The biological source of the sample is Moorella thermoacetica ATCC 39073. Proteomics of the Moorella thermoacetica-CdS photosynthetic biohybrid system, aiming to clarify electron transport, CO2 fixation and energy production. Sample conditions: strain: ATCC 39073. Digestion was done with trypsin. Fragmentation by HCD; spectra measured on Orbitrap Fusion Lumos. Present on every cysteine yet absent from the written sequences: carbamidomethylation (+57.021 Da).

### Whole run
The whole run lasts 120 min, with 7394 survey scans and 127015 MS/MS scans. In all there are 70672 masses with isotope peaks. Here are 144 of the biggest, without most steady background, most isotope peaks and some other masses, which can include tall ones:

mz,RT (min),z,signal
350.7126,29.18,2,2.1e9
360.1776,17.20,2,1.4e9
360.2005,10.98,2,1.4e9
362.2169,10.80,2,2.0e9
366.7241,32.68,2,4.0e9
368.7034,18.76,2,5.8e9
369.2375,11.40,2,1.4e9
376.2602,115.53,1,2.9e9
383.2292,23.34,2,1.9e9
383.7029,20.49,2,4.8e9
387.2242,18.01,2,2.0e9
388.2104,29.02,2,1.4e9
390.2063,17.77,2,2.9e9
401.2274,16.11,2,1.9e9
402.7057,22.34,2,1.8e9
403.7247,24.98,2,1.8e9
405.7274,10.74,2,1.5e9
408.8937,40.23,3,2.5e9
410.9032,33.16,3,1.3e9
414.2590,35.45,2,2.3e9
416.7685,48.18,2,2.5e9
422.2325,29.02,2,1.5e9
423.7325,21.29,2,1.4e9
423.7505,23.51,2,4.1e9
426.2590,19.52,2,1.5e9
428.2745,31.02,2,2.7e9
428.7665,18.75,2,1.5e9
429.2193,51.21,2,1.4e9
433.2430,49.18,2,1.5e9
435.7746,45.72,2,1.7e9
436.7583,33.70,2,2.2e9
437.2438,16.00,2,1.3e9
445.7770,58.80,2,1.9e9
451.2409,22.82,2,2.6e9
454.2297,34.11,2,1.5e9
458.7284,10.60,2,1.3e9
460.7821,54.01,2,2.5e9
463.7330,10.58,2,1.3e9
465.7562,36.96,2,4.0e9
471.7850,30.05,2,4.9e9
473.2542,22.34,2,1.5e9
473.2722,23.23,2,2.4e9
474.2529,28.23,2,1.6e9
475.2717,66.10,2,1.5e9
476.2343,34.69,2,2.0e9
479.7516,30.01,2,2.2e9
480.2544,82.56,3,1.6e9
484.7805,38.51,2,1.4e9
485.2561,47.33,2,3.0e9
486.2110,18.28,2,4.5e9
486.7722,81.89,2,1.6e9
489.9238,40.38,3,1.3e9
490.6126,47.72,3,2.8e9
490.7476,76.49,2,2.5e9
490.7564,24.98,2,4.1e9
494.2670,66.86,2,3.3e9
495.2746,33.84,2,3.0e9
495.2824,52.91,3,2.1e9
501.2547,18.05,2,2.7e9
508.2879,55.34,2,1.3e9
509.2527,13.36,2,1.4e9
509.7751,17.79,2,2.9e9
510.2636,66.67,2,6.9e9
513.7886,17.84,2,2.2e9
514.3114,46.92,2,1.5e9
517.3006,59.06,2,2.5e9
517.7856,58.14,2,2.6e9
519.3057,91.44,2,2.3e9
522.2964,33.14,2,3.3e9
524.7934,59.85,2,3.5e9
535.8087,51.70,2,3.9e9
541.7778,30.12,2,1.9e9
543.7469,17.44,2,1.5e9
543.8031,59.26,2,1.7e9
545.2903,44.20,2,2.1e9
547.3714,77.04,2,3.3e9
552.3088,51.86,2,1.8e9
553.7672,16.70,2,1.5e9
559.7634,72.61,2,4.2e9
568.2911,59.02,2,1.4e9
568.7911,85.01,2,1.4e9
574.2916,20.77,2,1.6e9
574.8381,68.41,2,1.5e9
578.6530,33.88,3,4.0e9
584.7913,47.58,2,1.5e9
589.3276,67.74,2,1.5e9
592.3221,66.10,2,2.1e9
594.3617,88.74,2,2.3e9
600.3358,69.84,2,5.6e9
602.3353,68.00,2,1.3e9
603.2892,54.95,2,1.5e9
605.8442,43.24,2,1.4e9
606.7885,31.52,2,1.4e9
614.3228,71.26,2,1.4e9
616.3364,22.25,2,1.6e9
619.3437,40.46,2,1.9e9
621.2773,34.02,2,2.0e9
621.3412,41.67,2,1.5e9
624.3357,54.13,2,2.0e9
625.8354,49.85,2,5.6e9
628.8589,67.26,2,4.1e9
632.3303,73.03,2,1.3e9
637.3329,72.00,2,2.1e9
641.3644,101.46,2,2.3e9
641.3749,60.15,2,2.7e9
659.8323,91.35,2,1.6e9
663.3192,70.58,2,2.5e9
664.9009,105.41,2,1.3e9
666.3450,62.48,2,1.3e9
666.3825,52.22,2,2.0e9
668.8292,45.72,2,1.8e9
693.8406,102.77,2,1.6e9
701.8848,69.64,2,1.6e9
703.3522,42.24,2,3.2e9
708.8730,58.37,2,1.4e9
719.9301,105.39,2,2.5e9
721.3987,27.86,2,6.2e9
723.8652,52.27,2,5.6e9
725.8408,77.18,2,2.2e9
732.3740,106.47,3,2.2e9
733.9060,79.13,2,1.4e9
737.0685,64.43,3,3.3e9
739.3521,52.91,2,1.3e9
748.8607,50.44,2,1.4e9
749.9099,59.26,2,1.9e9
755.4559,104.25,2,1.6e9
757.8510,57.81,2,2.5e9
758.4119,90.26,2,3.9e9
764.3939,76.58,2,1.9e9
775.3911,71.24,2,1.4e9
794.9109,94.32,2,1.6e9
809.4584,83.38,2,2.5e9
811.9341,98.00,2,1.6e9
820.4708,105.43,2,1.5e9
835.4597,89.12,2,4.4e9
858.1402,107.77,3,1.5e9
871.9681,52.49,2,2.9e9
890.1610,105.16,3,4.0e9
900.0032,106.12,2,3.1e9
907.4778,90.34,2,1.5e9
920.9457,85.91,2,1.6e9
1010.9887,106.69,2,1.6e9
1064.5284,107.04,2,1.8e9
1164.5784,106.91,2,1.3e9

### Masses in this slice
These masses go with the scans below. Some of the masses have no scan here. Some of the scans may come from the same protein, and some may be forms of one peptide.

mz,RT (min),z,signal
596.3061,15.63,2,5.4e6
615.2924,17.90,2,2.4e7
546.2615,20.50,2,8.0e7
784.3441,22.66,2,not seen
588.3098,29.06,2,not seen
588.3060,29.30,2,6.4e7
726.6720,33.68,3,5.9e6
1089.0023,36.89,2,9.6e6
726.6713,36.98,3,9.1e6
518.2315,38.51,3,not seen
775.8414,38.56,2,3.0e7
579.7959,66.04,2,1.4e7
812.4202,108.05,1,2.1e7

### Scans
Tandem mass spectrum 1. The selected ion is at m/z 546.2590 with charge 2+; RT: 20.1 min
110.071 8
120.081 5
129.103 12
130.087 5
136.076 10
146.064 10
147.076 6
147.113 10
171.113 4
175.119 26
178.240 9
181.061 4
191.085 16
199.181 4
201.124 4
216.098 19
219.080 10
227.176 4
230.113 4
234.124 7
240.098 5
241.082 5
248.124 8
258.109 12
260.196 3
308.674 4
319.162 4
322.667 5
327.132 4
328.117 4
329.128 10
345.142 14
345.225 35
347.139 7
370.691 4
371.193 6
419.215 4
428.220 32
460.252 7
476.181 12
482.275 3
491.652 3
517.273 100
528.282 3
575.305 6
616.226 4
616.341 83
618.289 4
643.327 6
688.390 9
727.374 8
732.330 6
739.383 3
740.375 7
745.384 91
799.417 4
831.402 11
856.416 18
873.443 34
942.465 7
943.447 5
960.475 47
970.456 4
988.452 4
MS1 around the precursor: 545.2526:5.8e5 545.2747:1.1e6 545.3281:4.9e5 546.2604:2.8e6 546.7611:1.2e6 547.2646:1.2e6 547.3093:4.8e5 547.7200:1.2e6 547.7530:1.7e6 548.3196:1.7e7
Peptide: MSQEVGDAVR (prob. 90%)
Assignments: 171.113 internal AV | 175.119 y1 | 191.085 a2 | 216.098 internal SQ | 219.080 b2 | 230.113 internal QE-CO | 240.098 internal QE-H2O | 258.109 internal QE | 308.674 y6^2+ | 327.132 internal SQE-H2O | 329.128 b3-H2O | 345.142 internal SQE | 345.225 y3 | 347.139 b3 | 428.220 y8-H2O^2+ | 460.252 y4 | 476.181 b4 | 517.273 y5 | 616.341 y6 | 727.374 y7-H2O | 745.384 y7 | 856.416 y8-NH3 | 873.443 y8 | 942.465 y9-H2O | 943.447 y9-NH3 | 960.475 y9

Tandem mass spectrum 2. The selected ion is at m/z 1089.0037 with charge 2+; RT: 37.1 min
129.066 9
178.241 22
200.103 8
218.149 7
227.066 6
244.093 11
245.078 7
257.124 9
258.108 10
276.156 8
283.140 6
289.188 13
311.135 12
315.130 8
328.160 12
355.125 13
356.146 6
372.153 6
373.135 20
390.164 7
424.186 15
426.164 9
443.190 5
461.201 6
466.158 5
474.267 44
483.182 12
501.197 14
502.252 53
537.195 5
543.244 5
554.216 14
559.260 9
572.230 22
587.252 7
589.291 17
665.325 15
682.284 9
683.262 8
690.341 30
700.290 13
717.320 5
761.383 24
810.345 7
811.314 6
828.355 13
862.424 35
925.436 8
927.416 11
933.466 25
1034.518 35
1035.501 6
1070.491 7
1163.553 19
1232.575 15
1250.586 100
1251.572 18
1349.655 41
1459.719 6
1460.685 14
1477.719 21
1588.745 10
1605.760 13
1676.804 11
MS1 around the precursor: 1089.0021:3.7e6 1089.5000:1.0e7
Peptide: GAEDQAQQVSETATATDGQAAK (prob. 99%)
Assignments: 129.066 b2 | 200.103 internal QA | 218.149 y2 | 227.066 internal ED-H2O | 244.093 internal DQ | 245.078 internal ED | 257.124 internal QQ | 258.108 b3 | 289.188 y3 | 315.130 internal DQA | 328.160 internal QAQ | 355.125 b4-H2O | 372.153 internal DGQA | 373.135 b4 | 443.190 internal DQAQ | 474.267 y5 | 483.182 b5-H2O | 501.197 b5 | 554.216 b6-H2O | 572.230 b6 | 589.291 y6 | 682.284 b7-H2O | 683.262 b7-NH3 | 690.341 y7 | 700.290 b7 | 761.383 y8 | 810.345 b8-H2O | 811.314 b8-NH3 | 828.355 b8 | 862.424 y9 | 927.416 b9 | 933.466 y10 | 1034.518 y11 | 1163.553 y12 | 1232.575 y13-H2O | 1250.586 y13 | 1349.655 y14 | 1459.719 y15-H2O | 1460.685 y15-NH3 | 1477.719 y15 | 1588.745 y16-NH3 | 1605.760 y16 | 1676.804 y17

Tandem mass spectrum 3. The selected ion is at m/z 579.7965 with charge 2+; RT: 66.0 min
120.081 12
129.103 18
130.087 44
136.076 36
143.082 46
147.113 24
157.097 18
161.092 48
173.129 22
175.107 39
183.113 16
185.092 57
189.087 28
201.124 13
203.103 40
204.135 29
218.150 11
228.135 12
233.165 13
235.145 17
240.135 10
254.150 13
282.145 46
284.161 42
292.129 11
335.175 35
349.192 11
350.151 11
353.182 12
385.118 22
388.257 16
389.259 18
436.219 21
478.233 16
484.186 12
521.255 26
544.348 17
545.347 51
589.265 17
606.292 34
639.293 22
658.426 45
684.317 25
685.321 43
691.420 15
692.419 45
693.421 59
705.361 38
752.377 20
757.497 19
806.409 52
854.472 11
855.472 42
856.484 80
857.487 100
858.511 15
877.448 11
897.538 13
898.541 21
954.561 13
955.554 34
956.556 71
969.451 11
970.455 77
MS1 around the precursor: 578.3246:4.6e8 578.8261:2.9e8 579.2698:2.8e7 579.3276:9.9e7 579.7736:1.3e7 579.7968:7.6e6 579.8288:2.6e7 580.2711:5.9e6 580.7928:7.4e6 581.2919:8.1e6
Peptide: [-17.0265]-QVAATVQEMAK (prob. 99%)
Assignments: 129.103 y1-H2O | 130.087 y1-NH3 | 147.113 y1 | 183.113 a2 | 201.124 y2-NH3 | 218.150 y2 | 254.150 a3 | 282.145 b3 | 335.175 b4-H2O | 349.192 y3 | 353.182 b4 | 436.219 b5-H2O | 478.233 y4 | 589.265 y5-NH3 | 606.292 y5 | 705.361 y6 | 806.409 y7 | 877.448 y8

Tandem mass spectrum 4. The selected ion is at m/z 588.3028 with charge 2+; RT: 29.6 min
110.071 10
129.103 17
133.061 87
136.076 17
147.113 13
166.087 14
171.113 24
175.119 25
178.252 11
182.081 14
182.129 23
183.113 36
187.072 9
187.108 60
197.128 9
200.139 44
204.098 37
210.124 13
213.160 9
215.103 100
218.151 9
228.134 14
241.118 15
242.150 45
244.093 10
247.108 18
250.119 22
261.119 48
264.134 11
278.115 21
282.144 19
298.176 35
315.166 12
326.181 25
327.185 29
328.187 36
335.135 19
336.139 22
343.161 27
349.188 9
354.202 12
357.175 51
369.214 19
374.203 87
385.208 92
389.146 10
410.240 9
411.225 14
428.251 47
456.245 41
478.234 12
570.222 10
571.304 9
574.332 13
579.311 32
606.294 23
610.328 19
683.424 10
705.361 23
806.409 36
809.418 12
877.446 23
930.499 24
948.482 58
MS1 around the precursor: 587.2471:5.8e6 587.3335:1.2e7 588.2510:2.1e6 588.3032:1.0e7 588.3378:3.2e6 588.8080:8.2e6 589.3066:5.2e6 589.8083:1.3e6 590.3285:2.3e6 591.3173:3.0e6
Relative to scan 3, this peptide measures about 17.01 Da heavier. Recurring here: that scan's y1, y2, y3, y4, y5, y6, y7 and y8.
Peptide: QVAATVQEMAK (prob. 90%)
Assignments: 129.103 y1-H2O | 147.113 y1 | 200.139 a2 | 210.124 b2-H2O | 218.151 y2 | 228.134 b2 | 242.150 internal VAA | 282.144 b3-NH3 | 349.188 y3 | 357.175 internal VQE | 478.234 y4 | 606.294 y5 | 705.361 y6 | 806.409 y7 | 809.418 b8-H2O | 877.446 y8 | 948.482 y9

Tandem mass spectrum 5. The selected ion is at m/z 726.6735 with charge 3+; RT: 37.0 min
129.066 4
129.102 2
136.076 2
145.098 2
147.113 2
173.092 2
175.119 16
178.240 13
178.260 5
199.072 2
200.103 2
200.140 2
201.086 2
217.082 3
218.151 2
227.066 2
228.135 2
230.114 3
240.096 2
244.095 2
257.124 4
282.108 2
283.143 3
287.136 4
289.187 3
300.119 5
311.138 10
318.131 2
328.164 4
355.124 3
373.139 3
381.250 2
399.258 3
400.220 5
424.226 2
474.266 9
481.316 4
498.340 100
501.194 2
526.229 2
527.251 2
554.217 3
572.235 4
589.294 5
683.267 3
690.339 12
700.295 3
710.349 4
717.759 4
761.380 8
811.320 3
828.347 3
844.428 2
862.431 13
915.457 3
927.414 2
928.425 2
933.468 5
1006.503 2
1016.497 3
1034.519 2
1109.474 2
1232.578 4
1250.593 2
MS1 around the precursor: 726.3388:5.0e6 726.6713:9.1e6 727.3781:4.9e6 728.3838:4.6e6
Peptide: GAEDQAQQVSETATATDGQAAK via the M+1 peak (prob. 99%)
Assignments: 129.066 b2 | 129.102 y1-H2O | 145.098 y3^2+ | 147.113 y1 | 200.140 y2-H2O | 218.151 y2 | 230.114 a3 | 240.096 b3-H2O | 257.124 internal GQA | 289.187 y3 | 300.119 internal SET-H2O | 318.131 internal SET | 328.164 internal QAQ | 355.124 b4-H2O | 373.139 b4 | 400.220 y4-NH3 | 474.266 y5 | 501.194 b5 | 554.217 b6-H2O | 572.235 b6 | 589.294 y6 | 683.267 b7-NH3 | 690.339 y7 | 700.295 b7 | 761.380 y8 | 811.320 b8-NH3 | 828.347 b8 | 844.428 y9-H2O | 862.431 y9 | 915.457 y10-H2O | 927.414 b9 | 928.425 b9 isotope | 933.468 y10 | 1016.497 y11-H2O | 1034.519 y11 | 1232.578 y13-H2O | 1250.593 y13

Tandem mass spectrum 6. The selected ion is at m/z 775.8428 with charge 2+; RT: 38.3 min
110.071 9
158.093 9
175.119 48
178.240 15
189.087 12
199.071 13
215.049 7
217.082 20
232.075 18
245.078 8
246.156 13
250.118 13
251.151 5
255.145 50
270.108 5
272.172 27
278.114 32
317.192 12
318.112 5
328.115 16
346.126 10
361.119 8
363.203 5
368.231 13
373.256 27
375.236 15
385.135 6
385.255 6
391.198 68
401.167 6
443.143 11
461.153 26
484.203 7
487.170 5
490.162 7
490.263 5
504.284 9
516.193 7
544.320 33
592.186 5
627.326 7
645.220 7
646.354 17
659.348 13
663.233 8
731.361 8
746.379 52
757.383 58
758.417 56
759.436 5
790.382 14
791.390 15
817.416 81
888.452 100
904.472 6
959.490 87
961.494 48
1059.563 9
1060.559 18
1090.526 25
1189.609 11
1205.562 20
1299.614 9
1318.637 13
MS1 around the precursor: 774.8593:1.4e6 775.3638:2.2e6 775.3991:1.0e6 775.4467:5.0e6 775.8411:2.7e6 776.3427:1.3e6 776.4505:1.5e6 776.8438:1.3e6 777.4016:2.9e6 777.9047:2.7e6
Peptide: DTEDMAAASDQVAAR (prob. 99%)
Assignments: 158.093 y1-NH3 | 175.119 y1 | 189.087 a2 | 199.071 b2-H2O | 217.082 b2 | 245.078 internal ED | 246.156 y2 | 317.192 y3 | 318.112 internal DMA | 328.115 b3-H2O | 346.126 b3 | 443.143 b4-H2O | 461.153 b4 | 544.320 y5 | 592.186 b5 | 645.220 b6-H2O | 659.348 y6 | 663.233 b6 | 746.379 y7 | 817.416 y8 | 888.452 y9 | 959.490 y10 | 1090.526 y11 | 1205.562 y12

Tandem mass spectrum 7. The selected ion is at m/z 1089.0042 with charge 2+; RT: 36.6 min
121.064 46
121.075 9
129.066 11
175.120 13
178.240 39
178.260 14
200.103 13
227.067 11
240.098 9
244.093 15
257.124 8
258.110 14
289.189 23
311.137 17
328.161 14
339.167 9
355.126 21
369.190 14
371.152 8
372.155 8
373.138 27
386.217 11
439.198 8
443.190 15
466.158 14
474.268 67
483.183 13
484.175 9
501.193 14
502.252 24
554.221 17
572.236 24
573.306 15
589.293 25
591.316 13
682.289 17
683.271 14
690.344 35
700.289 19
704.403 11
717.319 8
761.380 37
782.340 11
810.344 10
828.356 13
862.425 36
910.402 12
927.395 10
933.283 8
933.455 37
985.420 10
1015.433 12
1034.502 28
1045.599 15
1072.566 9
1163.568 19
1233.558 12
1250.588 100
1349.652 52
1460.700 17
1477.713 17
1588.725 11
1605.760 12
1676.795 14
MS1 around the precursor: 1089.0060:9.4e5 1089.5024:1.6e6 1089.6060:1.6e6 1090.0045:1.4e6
Same precursor as scan 2 and at about the same time. The peaks in common include that scan's y10, y11, y12, y13, y14, y15, y16 and y17.
Peptide: GAEDQAQQVSETATATDGQAAK (prob. 99%)
Assignments: 129.066 b2 | 200.103 internal QA | 240.098 b3-H2O | 244.093 internal DQ | 257.124 internal QQ | 258.110 b3 | 289.189 y3 | 328.161 internal QAQ | 355.126 b4-H2O | 373.138 b4 | 443.190 internal DQAQ | 474.268 y5 | 483.183 b5-H2O | 484.175 b5-NH3 | 501.193 b5 | 554.221 b6-H2O | 572.236 b6 | 589.293 y6 | 682.289 b7-H2O | 683.271 b7-NH3 | 690.344 y7 | 700.289 b7 | 761.380 y8 | 810.344 b8-H2O | 828.356 b8 | 862.425 y9 | 910.402 b9-NH3 | 933.455 y10 | 1034.502 y11 | 1163.568 y12 | 1233.558 y13-NH3 | 1250.588 y13 | 1349.652 y14 | 1460.700 y15-NH3 | 1477.713 y15 | 1588.725 b16 | 1605.760 y16 | 1676.795 y17

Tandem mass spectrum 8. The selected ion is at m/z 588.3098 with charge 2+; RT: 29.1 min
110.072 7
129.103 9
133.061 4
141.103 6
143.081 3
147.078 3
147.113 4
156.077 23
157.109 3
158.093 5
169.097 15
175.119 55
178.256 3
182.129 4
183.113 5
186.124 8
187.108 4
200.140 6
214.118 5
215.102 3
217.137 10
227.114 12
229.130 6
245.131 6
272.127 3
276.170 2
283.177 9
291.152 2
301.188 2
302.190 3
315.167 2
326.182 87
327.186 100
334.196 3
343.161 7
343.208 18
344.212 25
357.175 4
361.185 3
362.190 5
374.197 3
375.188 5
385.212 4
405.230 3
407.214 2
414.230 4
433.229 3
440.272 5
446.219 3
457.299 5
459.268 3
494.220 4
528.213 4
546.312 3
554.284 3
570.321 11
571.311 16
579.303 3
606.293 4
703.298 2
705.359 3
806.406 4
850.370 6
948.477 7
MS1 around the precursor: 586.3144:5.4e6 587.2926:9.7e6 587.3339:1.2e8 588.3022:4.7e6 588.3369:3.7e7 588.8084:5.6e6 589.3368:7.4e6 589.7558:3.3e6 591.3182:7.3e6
The same precursor as scan 4. Recurring here: scan 4's y1, y5, y6, y7 and y9.
Peptide: QVAATVQEMAK (prob. 90%)
Assignments: 129.103 y1-H2O | 147.113 y1 | 200.140 a2 | 570.321 b6 | 579.303 parent-H2O^2+ | 606.293 y5 | 705.359 y6 | 806.406 y7 | 948.477 y9

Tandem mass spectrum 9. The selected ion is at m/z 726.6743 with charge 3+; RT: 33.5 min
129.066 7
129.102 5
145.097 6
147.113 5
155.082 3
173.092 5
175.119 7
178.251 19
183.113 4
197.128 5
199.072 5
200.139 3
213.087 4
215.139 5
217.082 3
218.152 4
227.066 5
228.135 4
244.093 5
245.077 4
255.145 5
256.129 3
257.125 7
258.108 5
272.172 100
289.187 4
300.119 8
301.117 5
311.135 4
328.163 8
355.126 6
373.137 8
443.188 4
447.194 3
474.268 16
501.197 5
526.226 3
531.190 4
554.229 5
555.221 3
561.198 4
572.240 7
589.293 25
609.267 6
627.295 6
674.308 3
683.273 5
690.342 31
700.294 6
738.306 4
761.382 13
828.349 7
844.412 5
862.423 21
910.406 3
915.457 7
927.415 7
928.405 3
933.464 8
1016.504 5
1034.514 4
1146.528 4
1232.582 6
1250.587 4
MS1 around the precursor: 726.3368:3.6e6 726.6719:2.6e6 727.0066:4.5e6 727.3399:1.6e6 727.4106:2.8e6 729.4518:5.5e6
Peptide: GAEDQAQQVSETATATDGQAAK via the M+1 peak (prob. 99%)
Assignments: 129.066 b2 | 129.102 y1-H2O | 145.097 y3^2+ | 147.113 y1 | 155.082 internal TA-H2O | 173.092 internal TA | 199.072 internal SE-H2O | 200.139 y2-H2O | 217.082 internal SE | 218.152 y2 | 227.066 internal ED-H2O | 228.135 internal QV | 244.093 internal DQ | 245.077 internal ED | 257.125 internal QQ | 258.108 b3 | 289.187 y3 | 301.117 internal DGQ | 328.163 internal QAQ | 355.126 b4-H2O | 373.137 b4 | 443.188 internal DQAQ | 474.268 y5 | 501.197 b5 | 554.229 b6-H2O | 572.240 b6 | 589.293 y6 | 683.273 b7-NH3 | 690.342 y7 | 700.294 b7 | 761.382 y8 | 828.349 b8 | 844.412 y9-H2O | 862.423 y9 | 915.457 y10-H2O | 927.415 b9 | 933.464 y10 | 1016.504 y11-H2O | 1034.514 y11 | 1146.528 y12-NH3 | 1232.582 y13-H2O | 1250.587 y13

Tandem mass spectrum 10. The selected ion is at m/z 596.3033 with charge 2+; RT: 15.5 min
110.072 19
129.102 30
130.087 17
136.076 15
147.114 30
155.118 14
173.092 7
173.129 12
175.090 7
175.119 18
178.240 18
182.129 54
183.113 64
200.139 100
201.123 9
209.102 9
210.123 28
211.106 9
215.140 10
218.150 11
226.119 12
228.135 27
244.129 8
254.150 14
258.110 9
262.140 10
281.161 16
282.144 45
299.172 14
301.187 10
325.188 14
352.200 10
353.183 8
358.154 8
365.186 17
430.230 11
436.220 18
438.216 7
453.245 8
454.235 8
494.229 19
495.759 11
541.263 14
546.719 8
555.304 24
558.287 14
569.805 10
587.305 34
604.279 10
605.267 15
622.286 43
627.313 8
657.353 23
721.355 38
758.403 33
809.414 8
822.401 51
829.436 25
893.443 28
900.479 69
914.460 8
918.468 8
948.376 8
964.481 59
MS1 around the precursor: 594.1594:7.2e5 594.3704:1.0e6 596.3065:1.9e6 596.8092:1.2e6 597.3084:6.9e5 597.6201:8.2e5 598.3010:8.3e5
Relative to scan 8, this peptide measures about 15.99 Da heavier. Recurring here: scan 8's y1. Shifted by that mass: that scan's y5 to 622.286, y6 to 721.355, y7 to 822.401, y9 to 964.481.
Peptide: QVAATVQEM[+15.9949]AK (prob. 90%)
Assignments: 129.102 y1-H2O | 130.087 y1-NH3 | 147.114 y1 | 173.092 internal AT | 200.139 a2 | 201.123 y2-NH3 | 210.123 b2-H2O | 211.106 b2-NH3 | 218.150 y2 | 226.119 internal AAT-H2O | 228.135 b2 | 244.129 internal AAT | 258.110 internal QE | 281.161 b3-H2O | 282.144 b3-NH3 | 299.172 b3 | 301.187 y3-CH4SO | 352.200 b4-H2O | 353.183 b4-NH3 | 365.186 y3 | 430.230 y4-CH4SO | 438.216 y8-H2O^2+ | 453.245 b5-H2O | 454.235 b5-NH3 | 494.229 y4 | 558.287 y5-CH4SO | 587.305 parent-H2O^2+ | 604.279 y5-H2O | 605.267 y5-NH3 | 622.286 y5 | 721.355 y6 | 758.403 y7-CH4SO | 809.414 b8-H2O | 822.401 y7 | 893.443 y8 | 900.479 y9-CH4SO | 964.481 y9

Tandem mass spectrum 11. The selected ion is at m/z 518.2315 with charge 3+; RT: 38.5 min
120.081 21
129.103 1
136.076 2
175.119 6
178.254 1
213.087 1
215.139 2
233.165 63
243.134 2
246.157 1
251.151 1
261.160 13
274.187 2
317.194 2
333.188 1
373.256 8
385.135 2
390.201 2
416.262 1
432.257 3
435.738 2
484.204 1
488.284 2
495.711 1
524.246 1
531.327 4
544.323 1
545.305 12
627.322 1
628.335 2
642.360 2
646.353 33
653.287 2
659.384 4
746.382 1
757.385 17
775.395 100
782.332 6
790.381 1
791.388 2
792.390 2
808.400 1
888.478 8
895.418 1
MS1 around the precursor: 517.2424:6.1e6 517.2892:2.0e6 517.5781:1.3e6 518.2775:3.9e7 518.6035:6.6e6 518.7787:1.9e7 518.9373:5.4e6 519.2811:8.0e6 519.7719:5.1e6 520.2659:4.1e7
Peptide: DTEDMAAASDQVAAR via the M+2 peak (prob. 90%)
Assignments: 175.119 y1 | 246.157 y2 | 317.194 y3 | 416.262 y4 | 544.323 y5 | 746.382 y7

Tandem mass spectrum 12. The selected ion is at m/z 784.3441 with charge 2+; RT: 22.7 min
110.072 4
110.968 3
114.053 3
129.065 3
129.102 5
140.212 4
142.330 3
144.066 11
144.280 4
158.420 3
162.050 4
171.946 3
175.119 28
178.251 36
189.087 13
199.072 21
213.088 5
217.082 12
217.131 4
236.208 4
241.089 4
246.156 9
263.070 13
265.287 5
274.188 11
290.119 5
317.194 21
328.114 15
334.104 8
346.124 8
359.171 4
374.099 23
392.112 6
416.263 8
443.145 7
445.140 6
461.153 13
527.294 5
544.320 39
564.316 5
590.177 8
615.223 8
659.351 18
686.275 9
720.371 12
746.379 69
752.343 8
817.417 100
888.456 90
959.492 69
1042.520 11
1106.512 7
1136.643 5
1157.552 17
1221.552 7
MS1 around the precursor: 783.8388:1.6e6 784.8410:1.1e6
Peptide: DTEDM[+15.9949]AAASDQVAAR via the M+1 peak (prob. 99%)
Assignments: 175.119 y1 | 189.087 a2 | 199.072 b2-H2O | 217.082 b2 | 246.156 y2 | 263.070 internal DM[+15.9949] | 290.119 internal M[+15.9949]AA | 317.194 y3 | 328.114 b3-H2O | 334.104 internal DM[+15.9949]A | 346.124 b3 | 374.099 internal EDM[+15.9949]-H2O | 392.112 internal EDM[+15.9949] | 416.263 y4 | 443.145 b4-H2O | 461.153 b4 | 527.294 y5-NH3 | 544.320 y5 | 590.177 b5-H2O | 615.223 b6-CH4SO | 659.351 y6 | 746.379 y7 | 817.417 y8 | 888.456 y9 | 959.492 y10 | 1157.552 y12-CH4SO | 1221.552 y12

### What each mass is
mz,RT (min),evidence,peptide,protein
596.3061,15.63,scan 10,QVAATVQEM[+15.9949]AK,Methyl-accepting chemotaxis sensory transducer (Q2RKI1)
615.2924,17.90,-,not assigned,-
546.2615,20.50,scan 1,MSQEVGDAVR,Methyl-accepting chemotaxis sensory transducer (Q2RKI1)
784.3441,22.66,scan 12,DTEDM[+15.9949]AAASDQVAAR via the M+1 peak,Methyl-accepting chemotaxis sensory transducer (Q2RKI1)
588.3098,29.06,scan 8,QVAATVQEMAK,Methyl-accepting chemotaxis sensory transducer (Q2RKI1)
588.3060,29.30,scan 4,QVAATVQEMAK,Methyl-accepting chemotaxis sensory transducer (Q2RKI1)
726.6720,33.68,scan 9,GAEDQAQQVSETATATDGQAAK via the M+1 peak,Methyl-accepting chemotaxis sensory transducer (Q2RKI1)
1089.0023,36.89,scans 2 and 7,GAEDQAQQVSETATATDGQAAK,Methyl-accepting chemotaxis sensory transducer (Q2RKI1)
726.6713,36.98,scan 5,GAEDQAQQVSETATATDGQAAK via the M+1 peak,Methyl-accepting chemotaxis sensory transducer (Q2RKI1)
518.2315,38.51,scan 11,DTEDMAAASDQVAAR via the M+2 peak,Methyl-accepting chemotaxis sensory transducer (Q2RKI1)
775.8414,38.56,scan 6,DTEDMAAASDQVAAR,Methyl-accepting chemotaxis sensory transducer (Q2RKI1)
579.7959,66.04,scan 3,[-17.0265]-QVAATVQEMAK,Methyl-accepting chemotaxis sensory transducer (Q2RKI1)
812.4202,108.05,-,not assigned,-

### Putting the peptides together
- Scans 1, 2, 3, 4, 5, 6, 7, 8, 9, 10, 11 and 12: 4 peptides of Methyl-accepting chemotaxis sensory transducer (Moth_0740, Q2RKI1). These scans cover residues 310-352 and 359-373 of its 596 residues.